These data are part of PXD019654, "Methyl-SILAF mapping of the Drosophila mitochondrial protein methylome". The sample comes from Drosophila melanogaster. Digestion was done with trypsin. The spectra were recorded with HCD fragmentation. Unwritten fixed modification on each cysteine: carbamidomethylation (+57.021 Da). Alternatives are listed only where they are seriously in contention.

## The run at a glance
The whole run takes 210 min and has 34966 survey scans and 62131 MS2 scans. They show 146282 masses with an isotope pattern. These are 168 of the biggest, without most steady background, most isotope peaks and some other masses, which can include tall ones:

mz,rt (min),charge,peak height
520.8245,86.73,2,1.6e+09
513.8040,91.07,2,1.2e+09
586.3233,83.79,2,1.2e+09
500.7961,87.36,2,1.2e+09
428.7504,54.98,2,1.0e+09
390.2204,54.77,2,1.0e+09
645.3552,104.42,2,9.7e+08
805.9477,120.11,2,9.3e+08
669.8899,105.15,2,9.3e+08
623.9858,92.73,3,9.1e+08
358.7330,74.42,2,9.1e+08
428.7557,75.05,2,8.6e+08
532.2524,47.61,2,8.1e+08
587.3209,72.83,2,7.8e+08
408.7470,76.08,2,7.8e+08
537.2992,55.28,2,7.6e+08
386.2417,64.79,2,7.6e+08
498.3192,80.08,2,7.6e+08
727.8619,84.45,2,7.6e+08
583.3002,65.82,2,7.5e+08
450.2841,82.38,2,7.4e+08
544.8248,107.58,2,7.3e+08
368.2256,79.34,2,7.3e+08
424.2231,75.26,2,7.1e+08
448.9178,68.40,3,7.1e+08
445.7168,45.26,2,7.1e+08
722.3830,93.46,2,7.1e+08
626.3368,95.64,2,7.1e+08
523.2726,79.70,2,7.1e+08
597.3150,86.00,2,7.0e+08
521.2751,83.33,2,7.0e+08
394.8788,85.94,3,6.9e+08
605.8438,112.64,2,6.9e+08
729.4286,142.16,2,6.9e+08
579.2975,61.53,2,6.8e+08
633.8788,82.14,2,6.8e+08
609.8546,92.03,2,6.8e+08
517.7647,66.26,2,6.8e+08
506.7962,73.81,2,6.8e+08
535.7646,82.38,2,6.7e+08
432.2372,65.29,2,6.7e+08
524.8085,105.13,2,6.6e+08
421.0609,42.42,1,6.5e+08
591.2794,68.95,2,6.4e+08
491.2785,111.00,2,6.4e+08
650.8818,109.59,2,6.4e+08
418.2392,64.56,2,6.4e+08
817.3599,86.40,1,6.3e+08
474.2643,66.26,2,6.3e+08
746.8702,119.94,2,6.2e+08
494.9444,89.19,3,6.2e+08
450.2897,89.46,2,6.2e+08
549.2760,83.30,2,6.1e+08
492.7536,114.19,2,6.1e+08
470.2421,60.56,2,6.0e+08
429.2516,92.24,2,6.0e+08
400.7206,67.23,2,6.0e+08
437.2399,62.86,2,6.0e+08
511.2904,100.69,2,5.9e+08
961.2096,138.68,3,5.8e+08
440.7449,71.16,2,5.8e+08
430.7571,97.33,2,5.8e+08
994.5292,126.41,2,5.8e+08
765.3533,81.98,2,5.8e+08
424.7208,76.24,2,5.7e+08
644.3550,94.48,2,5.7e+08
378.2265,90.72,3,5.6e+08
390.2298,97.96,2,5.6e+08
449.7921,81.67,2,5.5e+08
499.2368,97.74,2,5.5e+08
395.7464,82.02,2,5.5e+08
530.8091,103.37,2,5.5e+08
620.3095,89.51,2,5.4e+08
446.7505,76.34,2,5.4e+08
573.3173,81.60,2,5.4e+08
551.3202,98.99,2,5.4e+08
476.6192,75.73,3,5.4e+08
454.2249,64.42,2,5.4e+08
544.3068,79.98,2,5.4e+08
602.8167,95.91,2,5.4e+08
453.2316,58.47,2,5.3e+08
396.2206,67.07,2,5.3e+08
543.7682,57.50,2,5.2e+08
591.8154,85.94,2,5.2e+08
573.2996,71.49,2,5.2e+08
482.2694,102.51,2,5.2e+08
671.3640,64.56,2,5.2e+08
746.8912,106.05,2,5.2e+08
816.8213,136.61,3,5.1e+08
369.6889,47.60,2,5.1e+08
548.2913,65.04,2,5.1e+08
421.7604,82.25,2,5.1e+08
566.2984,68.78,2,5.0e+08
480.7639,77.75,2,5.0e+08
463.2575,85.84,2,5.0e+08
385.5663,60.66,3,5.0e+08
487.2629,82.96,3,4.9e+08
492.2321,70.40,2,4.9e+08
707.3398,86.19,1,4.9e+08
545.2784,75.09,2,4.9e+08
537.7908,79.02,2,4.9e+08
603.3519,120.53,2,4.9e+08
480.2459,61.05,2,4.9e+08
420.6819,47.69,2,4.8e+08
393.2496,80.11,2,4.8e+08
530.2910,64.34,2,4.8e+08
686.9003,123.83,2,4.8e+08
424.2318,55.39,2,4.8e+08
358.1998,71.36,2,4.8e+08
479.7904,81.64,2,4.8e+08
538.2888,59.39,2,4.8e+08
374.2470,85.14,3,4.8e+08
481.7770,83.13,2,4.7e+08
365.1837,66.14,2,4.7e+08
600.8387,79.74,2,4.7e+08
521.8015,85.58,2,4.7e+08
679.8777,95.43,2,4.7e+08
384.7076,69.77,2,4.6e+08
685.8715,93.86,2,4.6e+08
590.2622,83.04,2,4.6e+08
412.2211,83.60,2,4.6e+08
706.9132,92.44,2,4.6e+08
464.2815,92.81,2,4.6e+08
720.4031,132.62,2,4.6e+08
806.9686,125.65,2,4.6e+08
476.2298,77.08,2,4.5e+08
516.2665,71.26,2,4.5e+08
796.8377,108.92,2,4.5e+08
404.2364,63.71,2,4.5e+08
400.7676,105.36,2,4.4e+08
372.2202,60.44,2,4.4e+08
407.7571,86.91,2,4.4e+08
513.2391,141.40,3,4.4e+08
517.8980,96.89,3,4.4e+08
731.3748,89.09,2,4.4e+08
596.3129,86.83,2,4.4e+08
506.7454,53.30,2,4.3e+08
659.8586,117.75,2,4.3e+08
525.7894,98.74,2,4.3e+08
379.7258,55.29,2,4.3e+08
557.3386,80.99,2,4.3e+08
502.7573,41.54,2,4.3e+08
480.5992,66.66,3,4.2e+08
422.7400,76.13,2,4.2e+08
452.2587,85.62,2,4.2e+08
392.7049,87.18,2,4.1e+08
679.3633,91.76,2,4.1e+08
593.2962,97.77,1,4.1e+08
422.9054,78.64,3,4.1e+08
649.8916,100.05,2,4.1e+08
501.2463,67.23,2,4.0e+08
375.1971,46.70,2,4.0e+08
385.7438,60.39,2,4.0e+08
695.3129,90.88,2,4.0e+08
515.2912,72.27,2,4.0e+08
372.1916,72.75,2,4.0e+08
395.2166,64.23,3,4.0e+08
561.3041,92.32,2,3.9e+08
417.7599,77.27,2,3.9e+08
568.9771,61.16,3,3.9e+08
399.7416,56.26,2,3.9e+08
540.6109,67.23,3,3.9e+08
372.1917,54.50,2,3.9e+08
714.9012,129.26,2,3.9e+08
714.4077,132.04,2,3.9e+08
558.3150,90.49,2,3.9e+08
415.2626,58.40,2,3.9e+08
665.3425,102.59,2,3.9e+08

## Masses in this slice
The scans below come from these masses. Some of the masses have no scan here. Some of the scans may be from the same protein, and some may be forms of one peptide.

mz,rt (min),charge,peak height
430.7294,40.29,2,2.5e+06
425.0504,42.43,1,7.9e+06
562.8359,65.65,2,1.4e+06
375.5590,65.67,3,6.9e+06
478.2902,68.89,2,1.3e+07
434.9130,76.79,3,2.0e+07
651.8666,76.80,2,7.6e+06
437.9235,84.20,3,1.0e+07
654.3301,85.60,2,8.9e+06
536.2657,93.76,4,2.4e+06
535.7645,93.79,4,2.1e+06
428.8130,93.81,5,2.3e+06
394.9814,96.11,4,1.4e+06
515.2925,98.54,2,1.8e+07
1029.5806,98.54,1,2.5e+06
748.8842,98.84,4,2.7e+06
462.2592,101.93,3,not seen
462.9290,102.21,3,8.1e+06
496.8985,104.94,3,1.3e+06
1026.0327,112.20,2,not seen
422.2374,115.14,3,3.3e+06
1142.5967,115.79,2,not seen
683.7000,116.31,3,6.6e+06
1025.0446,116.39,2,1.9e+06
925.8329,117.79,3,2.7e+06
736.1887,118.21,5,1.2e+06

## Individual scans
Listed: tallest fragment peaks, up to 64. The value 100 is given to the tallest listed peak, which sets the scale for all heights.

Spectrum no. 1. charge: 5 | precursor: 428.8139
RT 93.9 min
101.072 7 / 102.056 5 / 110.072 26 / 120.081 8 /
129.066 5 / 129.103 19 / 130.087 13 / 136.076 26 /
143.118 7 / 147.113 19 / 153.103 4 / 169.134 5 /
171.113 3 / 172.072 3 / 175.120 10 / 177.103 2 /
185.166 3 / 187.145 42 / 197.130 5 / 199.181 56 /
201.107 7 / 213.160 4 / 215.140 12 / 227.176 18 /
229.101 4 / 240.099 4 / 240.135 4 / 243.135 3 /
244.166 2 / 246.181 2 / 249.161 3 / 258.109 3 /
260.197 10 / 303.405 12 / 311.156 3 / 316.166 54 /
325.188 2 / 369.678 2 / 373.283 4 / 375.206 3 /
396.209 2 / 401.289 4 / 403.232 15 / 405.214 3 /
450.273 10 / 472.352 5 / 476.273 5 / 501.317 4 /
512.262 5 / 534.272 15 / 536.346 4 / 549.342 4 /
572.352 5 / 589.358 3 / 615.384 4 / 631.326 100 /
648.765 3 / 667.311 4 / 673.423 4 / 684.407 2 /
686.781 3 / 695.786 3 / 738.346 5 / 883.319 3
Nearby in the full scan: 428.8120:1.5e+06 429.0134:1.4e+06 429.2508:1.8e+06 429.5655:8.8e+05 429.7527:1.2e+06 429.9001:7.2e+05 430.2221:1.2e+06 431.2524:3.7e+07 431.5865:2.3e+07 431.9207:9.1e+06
Assignment: TLEQIHECHGFDHYLLK
Match confidence: 0.90
Ions assigned: 101.072 Imm-Q, 102.056 Imm-E, 110.072 Imm-H, 120.081 Imm-F, 129.103 y1-H2O, 130.087 y1-NH3, 136.076 Imm-Y, 147.113 y1, 187.145 y3^2+, 197.130 b2-H2O, 215.140 b2, 260.197 y2, 373.283 y3, 536.346 y4

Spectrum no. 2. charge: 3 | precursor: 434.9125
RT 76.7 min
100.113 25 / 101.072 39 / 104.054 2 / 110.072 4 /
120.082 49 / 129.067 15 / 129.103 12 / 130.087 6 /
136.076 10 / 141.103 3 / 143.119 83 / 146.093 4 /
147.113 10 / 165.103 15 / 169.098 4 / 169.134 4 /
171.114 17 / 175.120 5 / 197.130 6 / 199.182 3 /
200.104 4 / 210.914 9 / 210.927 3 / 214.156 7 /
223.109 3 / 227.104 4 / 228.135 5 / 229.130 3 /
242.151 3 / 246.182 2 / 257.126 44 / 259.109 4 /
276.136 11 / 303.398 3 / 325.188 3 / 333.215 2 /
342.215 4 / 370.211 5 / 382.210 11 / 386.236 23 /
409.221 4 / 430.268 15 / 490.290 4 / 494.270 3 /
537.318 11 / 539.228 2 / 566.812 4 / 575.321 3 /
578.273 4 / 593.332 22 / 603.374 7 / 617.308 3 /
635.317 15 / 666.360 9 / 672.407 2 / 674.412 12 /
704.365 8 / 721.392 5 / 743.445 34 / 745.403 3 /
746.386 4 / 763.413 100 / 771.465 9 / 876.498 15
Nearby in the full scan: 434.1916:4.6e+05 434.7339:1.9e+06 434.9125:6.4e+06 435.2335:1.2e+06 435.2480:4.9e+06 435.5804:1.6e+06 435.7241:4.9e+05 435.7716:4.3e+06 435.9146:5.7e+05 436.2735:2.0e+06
Assignment: GLGAQLPEAYRK
Match confidence: 0.99
Ions assigned: 101.072 Imm-Q, 129.103 y1-H2O, 130.087 y1-NH3, 136.076 Imm-Y, 143.119 a2, 147.113 y1, 171.114 b2, 228.135 b3, 242.151 int LGA, 257.126 int GAQ, 370.211 int LGAQ, 382.210 y6^2+, 409.221 b5-H2O, 494.270 y8-NH3^2+, 537.318 y4, 566.812 y10^2+, 617.308 int PEAYR, 666.360 y5, 745.403 y6-H2O, 746.386 y6-NH3, 763.413 y6, 876.498 y7

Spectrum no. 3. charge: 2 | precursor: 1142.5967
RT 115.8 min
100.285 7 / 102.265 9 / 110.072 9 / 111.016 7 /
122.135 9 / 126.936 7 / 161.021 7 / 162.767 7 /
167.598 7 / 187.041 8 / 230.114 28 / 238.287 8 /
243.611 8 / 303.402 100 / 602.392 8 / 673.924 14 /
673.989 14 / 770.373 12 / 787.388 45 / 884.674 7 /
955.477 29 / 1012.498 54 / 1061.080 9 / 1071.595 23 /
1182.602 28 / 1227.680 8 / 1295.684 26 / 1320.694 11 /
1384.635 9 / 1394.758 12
Assignment: TQLESGTATVLGLGPAPAEDLDK with an M+1 precursor
Match confidence: 0.90
Ions assigned: 230.114 b2, 770.373 b8-H2O, 787.388 y7, 955.477 y9, 1012.498 y10, 1182.602 y12, 1295.684 y13, 1394.758 y14

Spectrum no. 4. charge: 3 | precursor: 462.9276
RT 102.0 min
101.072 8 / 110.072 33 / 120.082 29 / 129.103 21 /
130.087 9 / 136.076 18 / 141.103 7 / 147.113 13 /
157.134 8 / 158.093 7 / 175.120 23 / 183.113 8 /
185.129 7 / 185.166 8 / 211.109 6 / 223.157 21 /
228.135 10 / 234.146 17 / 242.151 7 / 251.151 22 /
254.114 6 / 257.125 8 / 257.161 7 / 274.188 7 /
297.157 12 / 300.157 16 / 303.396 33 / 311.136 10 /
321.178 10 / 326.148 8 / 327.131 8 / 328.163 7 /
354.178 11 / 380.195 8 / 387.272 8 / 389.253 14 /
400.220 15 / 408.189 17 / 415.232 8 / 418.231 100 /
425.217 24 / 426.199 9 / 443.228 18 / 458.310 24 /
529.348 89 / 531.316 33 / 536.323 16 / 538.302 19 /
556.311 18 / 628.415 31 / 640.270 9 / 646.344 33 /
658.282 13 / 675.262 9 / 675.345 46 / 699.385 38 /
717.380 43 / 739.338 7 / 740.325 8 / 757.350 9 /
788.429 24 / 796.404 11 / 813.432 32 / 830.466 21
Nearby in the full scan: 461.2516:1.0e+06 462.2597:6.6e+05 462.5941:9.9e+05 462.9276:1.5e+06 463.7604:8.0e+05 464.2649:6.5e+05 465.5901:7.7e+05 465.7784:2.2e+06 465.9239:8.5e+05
Assignment: QAQESNVVAALVR with an M+2 precursor
Match confidence: 0.99
Ions assigned: 101.072 a1, 158.093 y1-NH3, 175.120 y1, 242.151 int VAA, 257.161 y2-NH3, 274.188 y2, 311.136 b3-NH3, 328.163 b3, 387.272 y3, 400.220 int SNVV, 458.310 y4, 529.348 y5, 628.415 y6, 640.270 b6-H2O, 658.282 b6, 739.338 b7-H2O, 740.325 b7-NH3, 757.350 b7
Looks chimeric with: QGASVILADLPSSK/3 at m/z 462.59, with 147.113 y1, 234.146 y2, 257.125 b3, 321.178 y3, 418.231 y4, 443.228 b5, 531.316 y5, 556.311 b6, 646.344 y6, 717.380 y7, 830.466 y8

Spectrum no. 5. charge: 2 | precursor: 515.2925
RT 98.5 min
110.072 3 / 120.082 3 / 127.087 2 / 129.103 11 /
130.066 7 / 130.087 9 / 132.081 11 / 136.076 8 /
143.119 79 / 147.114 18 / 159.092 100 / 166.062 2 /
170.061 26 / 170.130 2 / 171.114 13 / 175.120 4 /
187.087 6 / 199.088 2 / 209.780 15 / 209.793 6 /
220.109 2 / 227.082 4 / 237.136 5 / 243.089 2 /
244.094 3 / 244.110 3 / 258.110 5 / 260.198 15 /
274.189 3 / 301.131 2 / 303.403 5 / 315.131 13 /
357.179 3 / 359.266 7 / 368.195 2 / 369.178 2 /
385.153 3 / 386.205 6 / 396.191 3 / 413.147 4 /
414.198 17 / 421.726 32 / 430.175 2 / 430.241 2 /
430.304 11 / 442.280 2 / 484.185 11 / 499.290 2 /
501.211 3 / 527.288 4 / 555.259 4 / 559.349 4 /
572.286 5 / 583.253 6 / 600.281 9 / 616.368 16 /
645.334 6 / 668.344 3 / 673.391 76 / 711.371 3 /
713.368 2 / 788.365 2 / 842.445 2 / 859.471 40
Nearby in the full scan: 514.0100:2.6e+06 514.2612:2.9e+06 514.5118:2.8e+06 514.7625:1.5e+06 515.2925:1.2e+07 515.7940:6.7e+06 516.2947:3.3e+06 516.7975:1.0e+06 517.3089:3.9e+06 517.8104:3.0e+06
Assignment: GIWGGEAVIK
Match confidence: 0.99
Ions assigned: 129.103 y1-H2O, 130.087 y1-NH3, 143.119 a2, 147.114 y1, 159.092 Imm-W, 171.114 b2, 244.094 int GGE, 244.110 int WG, 258.110 int GEA, 260.198 y2, 301.131 int WGG, 315.131 int GGEA, 357.179 int GEAV, 359.266 y3, 421.726 y8-NH3^2+, 430.175 int WGGE, 430.241 y8^2+, 430.304 y4, 559.349 y5, 572.286 a6, 600.281 b6, 616.368 y6, 673.391 y7, 842.445 y8-NH3, 859.471 y8

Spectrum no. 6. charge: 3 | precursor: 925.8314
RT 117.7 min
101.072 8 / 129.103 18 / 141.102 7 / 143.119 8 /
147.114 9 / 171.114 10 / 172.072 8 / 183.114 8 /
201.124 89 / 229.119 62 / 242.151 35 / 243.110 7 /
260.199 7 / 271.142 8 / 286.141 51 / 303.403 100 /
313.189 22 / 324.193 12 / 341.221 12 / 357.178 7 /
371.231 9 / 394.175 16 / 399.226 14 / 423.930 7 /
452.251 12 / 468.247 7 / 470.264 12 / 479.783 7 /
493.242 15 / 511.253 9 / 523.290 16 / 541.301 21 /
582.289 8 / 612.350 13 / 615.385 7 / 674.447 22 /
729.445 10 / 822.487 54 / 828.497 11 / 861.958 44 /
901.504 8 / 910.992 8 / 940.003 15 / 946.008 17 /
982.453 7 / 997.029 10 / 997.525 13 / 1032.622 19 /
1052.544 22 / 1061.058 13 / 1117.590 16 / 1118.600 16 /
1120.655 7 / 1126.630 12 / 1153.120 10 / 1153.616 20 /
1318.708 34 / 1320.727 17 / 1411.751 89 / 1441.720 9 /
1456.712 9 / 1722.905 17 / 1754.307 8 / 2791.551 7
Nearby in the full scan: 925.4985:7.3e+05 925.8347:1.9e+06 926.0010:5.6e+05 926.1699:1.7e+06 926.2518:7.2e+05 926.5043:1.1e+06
Assignment: EVLQALQNGVPALADEPERQQEVLK with an M+1 precursor
Match confidence: 0.90
Ions assigned: 101.072 Imm-Q, 129.103 y1-H2O, 147.114 y1, 201.124 a2, 229.119 b2, 260.199 y2, 271.142 int NGV, 313.189 int LQA, 324.193 b3-H2O, 341.221 int VLQ, 357.178 int QEV, 452.251 b4-H2O, 468.247 int PALAD, 470.264 b4, 523.290 b5-H2O, 541.301 b5, 861.958 y15^2+, 940.003 y17^2+, 997.029 y18^2+, 997.525 y18^2+ isotope, 1052.544 y19-NH3^2+, 1061.058 y19^2+, 1117.590 y20^2+, 1126.630 y9, 1153.120 y21^2+, 1153.616 y21^2+ isotope, 1722.905 y15

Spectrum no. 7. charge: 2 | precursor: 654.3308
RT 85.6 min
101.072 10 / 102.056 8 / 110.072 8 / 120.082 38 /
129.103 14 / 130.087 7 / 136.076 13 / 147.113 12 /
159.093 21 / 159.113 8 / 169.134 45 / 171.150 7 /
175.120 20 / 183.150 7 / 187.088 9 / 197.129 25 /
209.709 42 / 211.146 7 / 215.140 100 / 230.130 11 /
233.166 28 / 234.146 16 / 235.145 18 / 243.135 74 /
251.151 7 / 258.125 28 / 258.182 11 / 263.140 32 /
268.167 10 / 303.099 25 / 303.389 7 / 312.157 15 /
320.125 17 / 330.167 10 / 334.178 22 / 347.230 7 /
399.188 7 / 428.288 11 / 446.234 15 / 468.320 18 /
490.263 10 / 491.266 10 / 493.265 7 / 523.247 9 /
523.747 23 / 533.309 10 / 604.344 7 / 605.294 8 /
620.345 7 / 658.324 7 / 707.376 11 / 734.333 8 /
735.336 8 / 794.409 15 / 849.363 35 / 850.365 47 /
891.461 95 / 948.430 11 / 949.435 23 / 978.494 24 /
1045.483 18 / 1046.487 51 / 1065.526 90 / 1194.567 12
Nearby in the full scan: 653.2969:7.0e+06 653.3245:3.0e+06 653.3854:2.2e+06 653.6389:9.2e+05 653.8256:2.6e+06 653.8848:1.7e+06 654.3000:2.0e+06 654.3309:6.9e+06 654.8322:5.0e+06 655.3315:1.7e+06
Assignment: LESSPSSSWLSK
Match confidence: 0.99
Ions assigned: 102.056 Imm-E, 129.103 y1-H2O, 130.087 y1-NH3, 147.113 y1, 159.093 Imm-W, 215.140 a2, 234.146 y2, 243.135 b2, 312.157 b3-H2O, 330.167 b3, 347.230 y3, 399.188 b4-H2O, 446.234 y8^2+, 533.309 y4, 620.345 y5, 658.324 int PSSSWL, 707.376 y6, 794.409 y7, 891.461 y8, 978.494 y9, 1065.526 y10, 1194.567 y11

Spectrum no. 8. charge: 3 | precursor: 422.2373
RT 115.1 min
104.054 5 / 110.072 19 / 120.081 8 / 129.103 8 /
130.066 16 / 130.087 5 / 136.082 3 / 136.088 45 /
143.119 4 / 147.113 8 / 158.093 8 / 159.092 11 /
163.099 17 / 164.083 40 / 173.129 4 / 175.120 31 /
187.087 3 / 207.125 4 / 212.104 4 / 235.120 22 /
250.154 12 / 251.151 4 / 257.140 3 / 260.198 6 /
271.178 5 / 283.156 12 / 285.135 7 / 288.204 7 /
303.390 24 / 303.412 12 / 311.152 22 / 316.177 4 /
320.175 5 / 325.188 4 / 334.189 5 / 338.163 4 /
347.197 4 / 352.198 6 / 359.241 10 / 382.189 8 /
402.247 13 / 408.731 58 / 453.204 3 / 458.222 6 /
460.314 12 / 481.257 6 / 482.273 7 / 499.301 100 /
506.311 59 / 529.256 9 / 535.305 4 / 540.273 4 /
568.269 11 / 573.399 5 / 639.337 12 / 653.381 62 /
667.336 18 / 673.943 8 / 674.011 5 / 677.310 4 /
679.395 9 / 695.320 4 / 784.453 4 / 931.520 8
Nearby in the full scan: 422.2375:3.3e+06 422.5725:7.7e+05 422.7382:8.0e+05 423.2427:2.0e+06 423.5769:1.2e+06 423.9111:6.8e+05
Assignment: VPHFWVPNLR
Match confidence: 0.99
Ions assigned: 110.072 Imm-H, 120.081 Imm-F, 158.093 y1-NH3, 159.092 Imm-W, 175.120 y1, 250.154 y4^2+, 271.178 y2-NH3, 288.204 y2, 316.177 b3-H2O, 325.188 int PNL, 334.189 b3, 382.189 int PHF, 402.247 y3, 481.257 b4, 482.273 y4-NH3, 499.301 y4, 568.269 int PHFW, 667.336 b5, 784.453 y6, 931.520 y7

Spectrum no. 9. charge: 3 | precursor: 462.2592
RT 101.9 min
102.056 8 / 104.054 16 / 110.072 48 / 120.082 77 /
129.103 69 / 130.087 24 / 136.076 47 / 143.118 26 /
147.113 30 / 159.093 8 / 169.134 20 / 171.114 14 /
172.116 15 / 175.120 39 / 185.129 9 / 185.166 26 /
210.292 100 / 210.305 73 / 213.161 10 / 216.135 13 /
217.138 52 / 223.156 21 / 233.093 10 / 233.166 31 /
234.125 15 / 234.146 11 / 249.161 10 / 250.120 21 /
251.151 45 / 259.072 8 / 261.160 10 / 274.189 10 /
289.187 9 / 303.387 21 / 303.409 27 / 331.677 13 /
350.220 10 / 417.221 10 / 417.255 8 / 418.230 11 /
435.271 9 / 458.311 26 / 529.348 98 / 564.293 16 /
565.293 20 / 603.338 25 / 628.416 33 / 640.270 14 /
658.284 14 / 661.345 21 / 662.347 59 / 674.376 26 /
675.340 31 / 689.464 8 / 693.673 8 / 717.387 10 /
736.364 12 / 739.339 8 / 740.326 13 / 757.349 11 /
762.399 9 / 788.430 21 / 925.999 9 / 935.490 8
Assignment: QAQESNVVAALVR
Match confidence: 0.95
Ions assigned: 102.056 Imm-E, 175.120 y1, 274.189 y2, 458.311 y4, 529.348 y5, 628.416 y6, 640.270 b6-H2O, 658.284 b6, 739.339 b7-H2O, 740.326 b7-NH3, 757.349 b7

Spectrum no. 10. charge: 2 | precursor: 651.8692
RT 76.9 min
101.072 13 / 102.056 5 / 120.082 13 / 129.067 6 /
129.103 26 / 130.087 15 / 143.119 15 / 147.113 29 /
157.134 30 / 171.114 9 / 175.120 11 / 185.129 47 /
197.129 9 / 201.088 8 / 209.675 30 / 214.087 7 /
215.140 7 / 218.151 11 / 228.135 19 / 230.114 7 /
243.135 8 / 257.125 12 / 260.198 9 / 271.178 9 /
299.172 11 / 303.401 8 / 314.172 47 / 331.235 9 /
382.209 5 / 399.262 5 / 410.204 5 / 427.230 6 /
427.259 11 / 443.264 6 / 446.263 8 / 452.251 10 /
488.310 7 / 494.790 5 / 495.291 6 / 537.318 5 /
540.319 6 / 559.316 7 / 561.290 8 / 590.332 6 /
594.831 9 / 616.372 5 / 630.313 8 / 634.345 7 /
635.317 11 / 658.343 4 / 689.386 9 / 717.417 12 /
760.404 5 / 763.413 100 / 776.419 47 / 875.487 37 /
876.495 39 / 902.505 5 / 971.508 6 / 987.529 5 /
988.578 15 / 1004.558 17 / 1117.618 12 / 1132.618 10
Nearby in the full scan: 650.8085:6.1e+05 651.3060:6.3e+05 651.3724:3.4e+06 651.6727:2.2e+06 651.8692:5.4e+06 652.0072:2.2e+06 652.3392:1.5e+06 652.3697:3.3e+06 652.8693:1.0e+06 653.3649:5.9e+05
The same neutral mass as scan 2, in a different charge state and at about the same time. Recurring here: that scan's b2, b3, y1, y4, y6, y6^2+ and y7.
Assignment: GLGAQLPEAYRK
Match confidence: 0.90
Ions assigned: 101.072 Imm-Q, 102.056 Imm-E, 129.103 y1-H2O, 130.087 y1-NH3, 143.119 a2, 147.113 y1, 171.114 b2, 228.135 b3, 257.125 int GAQ, 271.178 a4, 299.172 b4, 382.209 y6^2+, 410.204 b5-NH3, 427.230 b5, 537.318 y4, 540.319 b6, 763.413 y6, 876.495 y7, 987.529 y8-NH3, 1004.558 y8, 1132.618 y10
Looks chimeric with: LAELVSKDDLAK/2 at m/z 651.37, with 185.129 b2, 218.151 y2, 314.172 b3, 331.235 y3, 427.259 b4, 446.263 y4, 561.290 y5, 689.386 y6, 776.419 y7, 875.487 y8, 971.508 b9, 988.578 y9, 1117.618 y10

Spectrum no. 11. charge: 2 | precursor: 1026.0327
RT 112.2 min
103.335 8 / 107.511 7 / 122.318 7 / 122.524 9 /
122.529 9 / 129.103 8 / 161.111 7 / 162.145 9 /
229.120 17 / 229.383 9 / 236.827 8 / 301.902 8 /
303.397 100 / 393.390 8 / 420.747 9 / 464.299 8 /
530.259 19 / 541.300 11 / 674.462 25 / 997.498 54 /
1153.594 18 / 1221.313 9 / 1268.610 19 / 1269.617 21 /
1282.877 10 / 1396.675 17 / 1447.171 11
Assignment: EVLQALQN[+0.9840]GVPALADEPER with an M+1 precursor
Match confidence: 0.85
Ions assigned: 229.120 b2, 530.259 y4, 541.300 b5, 997.498 y9, 1153.594 y11, 1268.610 y12, 1269.617 y12 isotope, 1396.675 y13

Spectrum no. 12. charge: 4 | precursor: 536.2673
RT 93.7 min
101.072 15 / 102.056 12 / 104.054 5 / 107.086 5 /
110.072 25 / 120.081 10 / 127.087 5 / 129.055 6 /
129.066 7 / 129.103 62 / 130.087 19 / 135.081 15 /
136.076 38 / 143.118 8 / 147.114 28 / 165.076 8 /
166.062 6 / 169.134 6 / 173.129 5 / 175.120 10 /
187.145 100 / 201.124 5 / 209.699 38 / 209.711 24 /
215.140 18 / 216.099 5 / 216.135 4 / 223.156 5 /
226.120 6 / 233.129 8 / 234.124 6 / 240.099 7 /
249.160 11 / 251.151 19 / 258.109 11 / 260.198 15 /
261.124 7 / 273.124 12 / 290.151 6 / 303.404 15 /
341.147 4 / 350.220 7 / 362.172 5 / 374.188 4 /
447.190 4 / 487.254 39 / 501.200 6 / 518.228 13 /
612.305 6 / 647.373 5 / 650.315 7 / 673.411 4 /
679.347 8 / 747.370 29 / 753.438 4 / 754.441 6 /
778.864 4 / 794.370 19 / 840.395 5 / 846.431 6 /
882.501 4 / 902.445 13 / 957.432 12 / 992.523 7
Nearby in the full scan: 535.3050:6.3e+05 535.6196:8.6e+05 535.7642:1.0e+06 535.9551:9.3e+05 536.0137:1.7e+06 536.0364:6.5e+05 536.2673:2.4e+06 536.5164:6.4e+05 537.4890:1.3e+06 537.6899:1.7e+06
Assignment: TLEQIHECHGFDHYLLK with an M+2 precursor
Match confidence: 0.90
Ions assigned: 101.072 Imm-Q, 102.056 Imm-E, 110.072 Imm-H, 120.081 Imm-F, 129.103 y1-H2O, 130.087 y1-NH3, 136.076 Imm-Y, 147.114 y1, 187.145 y3^2+, 215.140 b2, 260.198 y2, 673.411 y5, 992.523 y8

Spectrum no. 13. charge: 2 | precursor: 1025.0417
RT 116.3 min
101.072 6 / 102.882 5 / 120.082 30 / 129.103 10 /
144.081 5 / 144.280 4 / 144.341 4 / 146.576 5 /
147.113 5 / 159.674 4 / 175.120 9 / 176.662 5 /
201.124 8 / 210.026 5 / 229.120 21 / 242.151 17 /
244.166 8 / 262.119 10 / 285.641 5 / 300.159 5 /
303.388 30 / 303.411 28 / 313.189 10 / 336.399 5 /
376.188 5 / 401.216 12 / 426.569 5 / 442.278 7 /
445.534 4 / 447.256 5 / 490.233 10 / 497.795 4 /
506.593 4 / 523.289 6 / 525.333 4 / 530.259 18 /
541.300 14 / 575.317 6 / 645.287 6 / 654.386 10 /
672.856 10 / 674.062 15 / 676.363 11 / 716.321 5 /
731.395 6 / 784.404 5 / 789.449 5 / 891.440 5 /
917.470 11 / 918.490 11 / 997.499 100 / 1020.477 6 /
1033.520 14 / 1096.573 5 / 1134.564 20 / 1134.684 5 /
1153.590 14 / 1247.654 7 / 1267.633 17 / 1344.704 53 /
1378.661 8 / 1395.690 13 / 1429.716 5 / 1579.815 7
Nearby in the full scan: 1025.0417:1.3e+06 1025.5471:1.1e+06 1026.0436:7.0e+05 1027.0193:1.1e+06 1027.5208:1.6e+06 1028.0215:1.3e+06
Assignment: EVLQALQNGVPALADEPER
Match confidence: 0.99
Ions assigned: 101.072 Imm-Q, 175.120 y1, 201.124 a2, 229.120 b2, 300.159 int LAD, 313.189 int LQA, 401.216 y3, 523.289 b5-H2O, 530.259 y4, 541.300 b5, 645.287 y5, 654.386 b6, 716.321 y6, 997.499 y9, 1096.573 y10, 1153.590 y11, 1267.633 y12, 1378.661 y13-NH3, 1395.690 y13, 1579.815 y15

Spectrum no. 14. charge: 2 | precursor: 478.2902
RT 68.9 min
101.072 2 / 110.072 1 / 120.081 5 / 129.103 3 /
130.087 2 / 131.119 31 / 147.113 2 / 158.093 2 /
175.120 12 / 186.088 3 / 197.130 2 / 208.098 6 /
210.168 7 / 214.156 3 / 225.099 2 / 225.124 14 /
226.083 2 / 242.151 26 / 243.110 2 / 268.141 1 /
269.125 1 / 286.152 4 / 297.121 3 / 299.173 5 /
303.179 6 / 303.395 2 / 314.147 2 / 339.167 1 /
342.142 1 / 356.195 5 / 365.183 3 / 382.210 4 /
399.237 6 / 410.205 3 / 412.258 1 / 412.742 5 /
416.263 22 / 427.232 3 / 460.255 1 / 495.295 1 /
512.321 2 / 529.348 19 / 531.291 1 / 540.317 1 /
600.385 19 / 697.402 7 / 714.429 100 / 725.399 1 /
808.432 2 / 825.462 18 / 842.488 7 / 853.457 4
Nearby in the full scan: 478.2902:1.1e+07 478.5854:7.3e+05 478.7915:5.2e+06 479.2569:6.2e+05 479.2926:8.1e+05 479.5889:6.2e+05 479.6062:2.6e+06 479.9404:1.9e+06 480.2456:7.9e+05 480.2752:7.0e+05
Assignment: LQNAILQR
Match confidence: 0.99
Ions assigned: 101.072 Imm-Q, 158.093 y1-NH3, 175.120 y1, 186.088 int NA, 214.156 a2, 225.124 b2-NH3, 242.151 b2, 243.110 int QN, 286.152 y2-NH3, 299.173 int NAI, 303.179 y2, 314.147 int QNA, 339.167 b3-NH3, 356.195 b3, 399.237 y3-NH3, 410.205 b4-NH3, 412.258 int NAIL, 416.263 y3, 427.232 b4, 512.321 y4-NH3, 529.348 y4, 540.317 b5, 600.385 y5, 697.402 y6-NH3, 714.429 y6, 825.462 y7-NH3, 842.488 y7

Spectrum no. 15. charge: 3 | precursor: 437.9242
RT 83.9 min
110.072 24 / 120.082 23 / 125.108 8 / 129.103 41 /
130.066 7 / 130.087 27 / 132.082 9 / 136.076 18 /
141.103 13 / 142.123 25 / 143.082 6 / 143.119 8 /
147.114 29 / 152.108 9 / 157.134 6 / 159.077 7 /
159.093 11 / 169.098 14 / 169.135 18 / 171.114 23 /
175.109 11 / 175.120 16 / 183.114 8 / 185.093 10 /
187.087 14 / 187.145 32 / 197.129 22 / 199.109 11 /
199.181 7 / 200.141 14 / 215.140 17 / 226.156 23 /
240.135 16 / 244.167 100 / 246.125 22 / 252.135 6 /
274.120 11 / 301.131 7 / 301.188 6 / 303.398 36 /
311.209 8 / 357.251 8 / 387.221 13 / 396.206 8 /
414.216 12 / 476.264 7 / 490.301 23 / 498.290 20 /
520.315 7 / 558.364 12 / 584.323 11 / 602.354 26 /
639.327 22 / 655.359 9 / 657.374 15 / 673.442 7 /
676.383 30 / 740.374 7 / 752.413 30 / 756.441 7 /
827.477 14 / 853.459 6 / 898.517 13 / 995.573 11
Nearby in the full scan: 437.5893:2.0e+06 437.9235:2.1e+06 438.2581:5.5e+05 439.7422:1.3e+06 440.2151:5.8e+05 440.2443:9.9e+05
Assignment: LTTPAAVHYIPK with an M+1 precursor
Match confidence: 0.99
Ions assigned: 110.072 Imm-H, 129.103 y1-H2O, 130.087 y1-NH3, 136.076 Imm-Y, 147.114 y1, 187.145 a2, 197.129 b2-H2O, 215.140 b2, 226.156 y2-H2O, 240.135 int PAA, 244.167 y2, 357.251 y3, 387.221 b8-H2O^2+, 414.216 int HYI, 476.264 int PAAVH, 498.290 y9^2+, 520.315 y4, 639.327 int PAAVHY, 657.374 y5, 756.441 y6, 827.477 y7, 898.517 y8, 995.573 y9

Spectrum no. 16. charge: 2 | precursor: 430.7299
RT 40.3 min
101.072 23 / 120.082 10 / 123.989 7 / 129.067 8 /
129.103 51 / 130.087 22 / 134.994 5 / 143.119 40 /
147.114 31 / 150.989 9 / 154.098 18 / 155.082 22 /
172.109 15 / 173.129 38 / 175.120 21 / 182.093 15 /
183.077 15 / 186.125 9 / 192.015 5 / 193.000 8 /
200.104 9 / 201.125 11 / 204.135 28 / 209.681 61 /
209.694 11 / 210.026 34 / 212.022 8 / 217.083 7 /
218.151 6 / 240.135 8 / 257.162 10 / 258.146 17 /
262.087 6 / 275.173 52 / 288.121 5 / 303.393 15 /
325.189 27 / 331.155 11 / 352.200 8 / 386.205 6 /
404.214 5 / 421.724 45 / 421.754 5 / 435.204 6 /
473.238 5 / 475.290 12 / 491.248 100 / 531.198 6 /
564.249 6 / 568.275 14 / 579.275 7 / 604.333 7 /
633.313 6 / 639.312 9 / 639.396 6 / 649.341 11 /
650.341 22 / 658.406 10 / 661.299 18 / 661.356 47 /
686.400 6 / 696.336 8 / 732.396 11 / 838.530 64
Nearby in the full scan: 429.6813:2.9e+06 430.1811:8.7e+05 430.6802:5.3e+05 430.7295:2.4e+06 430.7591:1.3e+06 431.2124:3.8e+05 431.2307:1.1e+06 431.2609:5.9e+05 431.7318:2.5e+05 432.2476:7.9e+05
Assignment: QAGISEAGK
Match confidence: 0.99
Ions assigned: 101.072 a1, 129.067 int AG, 129.103 y1-H2O, 130.087 y1-NH3, 147.114 y1, 172.109 a2, 173.129 int IS-CO, 182.093 b2-H2O, 183.077 b2-NH3, 186.125 y2-H2O, 200.104 b2, 201.125 int IS, 204.135 y2, 217.083 int SE, 257.162 y3-H2O, 258.146 y3-NH3, 275.173 y3, 288.121 int SEA, 352.200 b4-H2O, 386.205 y4-H2O, 404.214 y4, 421.724 parent-H2O^2+, 473.238 y5-H2O, 491.248 y5, 568.275 b6-H2O, 604.333 y6, 639.312 b7-H2O, 661.356 y7, 696.336 b8-H2O, 732.396 y8

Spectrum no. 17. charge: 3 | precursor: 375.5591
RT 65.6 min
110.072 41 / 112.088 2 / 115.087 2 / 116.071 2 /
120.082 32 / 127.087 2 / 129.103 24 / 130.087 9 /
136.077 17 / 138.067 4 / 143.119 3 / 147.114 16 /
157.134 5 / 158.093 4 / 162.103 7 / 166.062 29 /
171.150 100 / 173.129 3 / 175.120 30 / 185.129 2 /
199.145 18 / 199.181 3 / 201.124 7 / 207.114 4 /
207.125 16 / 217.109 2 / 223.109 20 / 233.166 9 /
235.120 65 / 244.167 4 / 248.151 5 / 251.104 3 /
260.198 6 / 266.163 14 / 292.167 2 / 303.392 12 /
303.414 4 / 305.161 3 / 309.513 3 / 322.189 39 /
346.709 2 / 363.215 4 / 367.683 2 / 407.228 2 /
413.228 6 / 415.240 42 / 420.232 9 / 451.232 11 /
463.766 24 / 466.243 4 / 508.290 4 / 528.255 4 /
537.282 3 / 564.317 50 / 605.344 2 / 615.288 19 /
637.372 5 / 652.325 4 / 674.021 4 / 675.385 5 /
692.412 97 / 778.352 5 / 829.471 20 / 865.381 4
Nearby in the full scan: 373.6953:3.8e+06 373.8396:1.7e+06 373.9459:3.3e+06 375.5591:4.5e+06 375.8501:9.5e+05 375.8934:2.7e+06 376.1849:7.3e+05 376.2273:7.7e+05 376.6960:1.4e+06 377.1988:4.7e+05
Assignment: VVPHKLEFR
Match confidence: 0.99
Ions assigned: 110.072 Imm-H, 112.088 Imm-R-NH3, 120.082 Imm-F, 158.093 y1-NH3, 171.150 a2, 175.120 y1, 199.145 b2, 207.125 int PH-CO, 235.120 int PH, 266.163 int HK, 305.161 y2-NH3, 309.513 y7^3+, 322.189 y2, 346.709 y5^2+, 363.215 int PHK, 415.240 y6^2+, 451.232 y3, 463.766 y7^2+, 508.290 int HKLE, 564.317 y4, 605.344 int PHKLE, 675.385 y5-NH3, 692.412 y5, 829.471 y6
Looks chimeric with: LFSYSDTHR/3 at m/z 375.85, with 413.228 y3, 528.255 y4, 615.288 y5, 778.352 y6, 865.381 y7

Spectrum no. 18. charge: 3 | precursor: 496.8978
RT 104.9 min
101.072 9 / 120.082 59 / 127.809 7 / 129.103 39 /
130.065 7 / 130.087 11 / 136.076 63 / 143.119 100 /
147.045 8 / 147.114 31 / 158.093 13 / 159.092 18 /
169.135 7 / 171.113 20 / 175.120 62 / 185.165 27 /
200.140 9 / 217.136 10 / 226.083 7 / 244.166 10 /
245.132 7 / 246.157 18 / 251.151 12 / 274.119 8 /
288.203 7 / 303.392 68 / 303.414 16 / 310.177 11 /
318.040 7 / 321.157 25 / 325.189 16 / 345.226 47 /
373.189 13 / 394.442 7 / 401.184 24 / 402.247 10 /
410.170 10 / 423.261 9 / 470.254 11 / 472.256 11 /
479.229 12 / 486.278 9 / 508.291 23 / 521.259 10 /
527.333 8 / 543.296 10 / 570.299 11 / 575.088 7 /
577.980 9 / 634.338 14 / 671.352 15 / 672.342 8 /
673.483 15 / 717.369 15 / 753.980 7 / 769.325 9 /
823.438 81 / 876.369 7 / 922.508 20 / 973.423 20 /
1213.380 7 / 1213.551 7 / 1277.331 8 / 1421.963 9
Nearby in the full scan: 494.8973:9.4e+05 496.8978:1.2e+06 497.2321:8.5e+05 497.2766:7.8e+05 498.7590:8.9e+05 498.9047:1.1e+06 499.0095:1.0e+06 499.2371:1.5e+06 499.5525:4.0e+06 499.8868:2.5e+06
Assignment: unidentified

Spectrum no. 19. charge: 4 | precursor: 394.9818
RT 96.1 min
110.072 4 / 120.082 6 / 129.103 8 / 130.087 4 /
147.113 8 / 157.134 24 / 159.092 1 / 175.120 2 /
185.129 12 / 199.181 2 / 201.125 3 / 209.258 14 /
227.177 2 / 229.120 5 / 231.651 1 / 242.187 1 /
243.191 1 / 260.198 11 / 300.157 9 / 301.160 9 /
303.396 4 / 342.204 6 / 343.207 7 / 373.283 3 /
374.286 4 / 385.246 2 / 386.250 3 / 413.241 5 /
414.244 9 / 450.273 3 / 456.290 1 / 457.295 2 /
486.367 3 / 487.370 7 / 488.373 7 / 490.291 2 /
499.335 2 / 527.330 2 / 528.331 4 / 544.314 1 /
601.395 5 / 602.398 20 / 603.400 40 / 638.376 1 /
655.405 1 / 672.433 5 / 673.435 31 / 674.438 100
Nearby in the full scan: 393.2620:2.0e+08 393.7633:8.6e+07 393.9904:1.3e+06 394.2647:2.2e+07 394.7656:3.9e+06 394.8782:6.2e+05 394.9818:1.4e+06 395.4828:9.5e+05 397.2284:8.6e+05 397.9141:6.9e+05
Assignment: RVPHFWVPNLRR
Match confidence: 0.90
Ions assigned: 110.072 Imm-H, 120.082 Imm-F, 159.092 Imm-W, 175.120 y1, 490.291 b4, 544.314 y8^2+, 638.376 y5-NH3, 655.405 y5

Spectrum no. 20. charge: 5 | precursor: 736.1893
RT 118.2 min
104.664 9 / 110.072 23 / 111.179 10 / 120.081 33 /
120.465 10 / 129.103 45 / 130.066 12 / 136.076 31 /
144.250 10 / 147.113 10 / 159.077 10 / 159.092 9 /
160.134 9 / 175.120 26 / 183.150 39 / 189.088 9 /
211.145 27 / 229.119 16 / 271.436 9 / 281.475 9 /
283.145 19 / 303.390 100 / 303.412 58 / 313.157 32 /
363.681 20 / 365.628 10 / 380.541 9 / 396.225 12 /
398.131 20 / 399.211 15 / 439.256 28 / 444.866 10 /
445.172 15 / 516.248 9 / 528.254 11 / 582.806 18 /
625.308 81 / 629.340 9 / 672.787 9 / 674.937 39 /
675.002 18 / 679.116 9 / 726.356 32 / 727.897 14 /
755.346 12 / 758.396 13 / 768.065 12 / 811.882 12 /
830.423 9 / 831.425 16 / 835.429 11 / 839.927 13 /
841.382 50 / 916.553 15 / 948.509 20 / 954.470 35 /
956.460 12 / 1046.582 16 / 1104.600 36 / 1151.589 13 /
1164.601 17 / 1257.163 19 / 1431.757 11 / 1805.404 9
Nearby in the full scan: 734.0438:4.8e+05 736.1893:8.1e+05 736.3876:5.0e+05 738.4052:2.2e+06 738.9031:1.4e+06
Assignment: EQQWERDEVTHAIKPVQNIPLPLIDTPESHR with an M+1 precursor
Match confidence: 0.90
Ions assigned: 110.072 Imm-H, 159.092 Imm-W, 175.120 y1, 313.157 y5^2+, 363.681 y6^2+, 399.211 y3, 439.256 int PLID, 528.254 y4, 582.806 y10^2+, 625.308 y5, 726.356 y6, 755.346 b12^2+, 768.065 b19^3+, 811.882 b13^2+, 841.382 y7, 954.470 y8, 1151.589 b19^2+, 1164.601 y10

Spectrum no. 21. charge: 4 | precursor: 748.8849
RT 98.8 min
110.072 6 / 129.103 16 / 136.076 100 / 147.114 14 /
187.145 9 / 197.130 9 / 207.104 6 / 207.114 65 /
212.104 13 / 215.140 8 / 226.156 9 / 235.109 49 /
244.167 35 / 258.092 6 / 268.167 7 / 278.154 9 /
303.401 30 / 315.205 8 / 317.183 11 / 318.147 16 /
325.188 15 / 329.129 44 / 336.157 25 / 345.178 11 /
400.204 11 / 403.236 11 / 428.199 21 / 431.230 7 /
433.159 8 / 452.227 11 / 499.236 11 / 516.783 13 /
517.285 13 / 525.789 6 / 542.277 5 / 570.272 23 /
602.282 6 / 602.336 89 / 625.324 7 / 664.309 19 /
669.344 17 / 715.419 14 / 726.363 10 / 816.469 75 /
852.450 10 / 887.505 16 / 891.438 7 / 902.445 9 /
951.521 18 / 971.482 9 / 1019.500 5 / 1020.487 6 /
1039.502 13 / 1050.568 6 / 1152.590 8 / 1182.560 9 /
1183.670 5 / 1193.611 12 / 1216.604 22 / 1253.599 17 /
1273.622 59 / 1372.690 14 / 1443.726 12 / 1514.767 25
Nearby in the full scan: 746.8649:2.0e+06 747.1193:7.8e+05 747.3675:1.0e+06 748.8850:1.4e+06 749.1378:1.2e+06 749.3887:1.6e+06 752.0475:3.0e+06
Assignment: not identified

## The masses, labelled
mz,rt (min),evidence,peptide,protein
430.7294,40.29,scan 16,QAGISEAGK,mRpL28
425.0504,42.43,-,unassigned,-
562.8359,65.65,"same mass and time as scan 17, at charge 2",VVPHKLEFR,mRpL28
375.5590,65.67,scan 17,VVPHKLEFR,mRpL28
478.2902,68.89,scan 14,LQNAILQR,peptidyl-tRNA hydrolase (Q9VG06)
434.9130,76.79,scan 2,GLGAQLPEAYRK,mRpL28
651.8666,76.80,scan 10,GLGAQLPEAYRK,mRpL28
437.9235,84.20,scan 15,LTTPAAVHYIPK with an M+1 precursor,mRpL28
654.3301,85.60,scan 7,LESSPSSSWLSK,mRpL28
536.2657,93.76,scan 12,TLEQIHECHGFDHYLLK with an M+2 precursor,mRpL28
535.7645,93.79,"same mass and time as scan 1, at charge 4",TLEQIHECHGFDHYLLK,mRpL28
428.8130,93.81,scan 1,TLEQIHECHGFDHYLLK,mRpL28
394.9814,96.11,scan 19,RVPHFWVPNLRR,mRpL28
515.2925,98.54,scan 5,GIWGGEAVIK,mRpL28
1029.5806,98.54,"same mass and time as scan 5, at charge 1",GIWGGEAVIK,mRpL28
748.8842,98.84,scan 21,unassigned,-
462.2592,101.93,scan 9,QAQESNVVAALVR,peptidyl-tRNA hydrolase (Q9VG06)
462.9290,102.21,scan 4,QAQESNVVAALVR with an M+2 precursor,peptidyl-tRNA hydrolase (Q9VG06)
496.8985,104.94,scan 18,unassigned,-
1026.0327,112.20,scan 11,EVLQALQN[+0.9840]GVPALADEPER with an M+1 precursor,mRpL28
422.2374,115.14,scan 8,VPHFWVPNLR,mRpL28
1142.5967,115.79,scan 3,TQLESGTATVLGLGPAPAEDLDK with an M+1 precursor,peptidyl-tRNA hydrolase (Q9VG06)
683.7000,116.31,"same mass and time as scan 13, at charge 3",EVLQALQNGVPALADEPER,mRpL28
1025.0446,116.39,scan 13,EVLQALQNGVPALADEPER,mRpL28
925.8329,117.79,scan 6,EVLQALQNGVPALADEPERQQEVLK with an M+1 precursor,mRpL28
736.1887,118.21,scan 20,EQQWERDEVTHAIKPVQNIPLPLIDTPESHR with an M+1 precursor,mRpL28

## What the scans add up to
- Scans 1, 2, 5, 6, 7, 8, 10, 11, 12, 13, 15, 16, 17, 19 and 20: 12 peptides of Large ribosomal subunit protein bL28m (mRpL28, Q9VMX0). These scans cover residues 24-35, 42-94, 105-116, 136-152, 169-193, 231-239, 248-256 and 282-293 of its 302 residues.
- Scans 3, 4, 9 and 14: 3 peptides of peptidyl-tRNA hydrolase (Dmel\CG17327, Q9VG06). These scans cover residues 60-67, 92-104 and 109-131 of its 139 residues.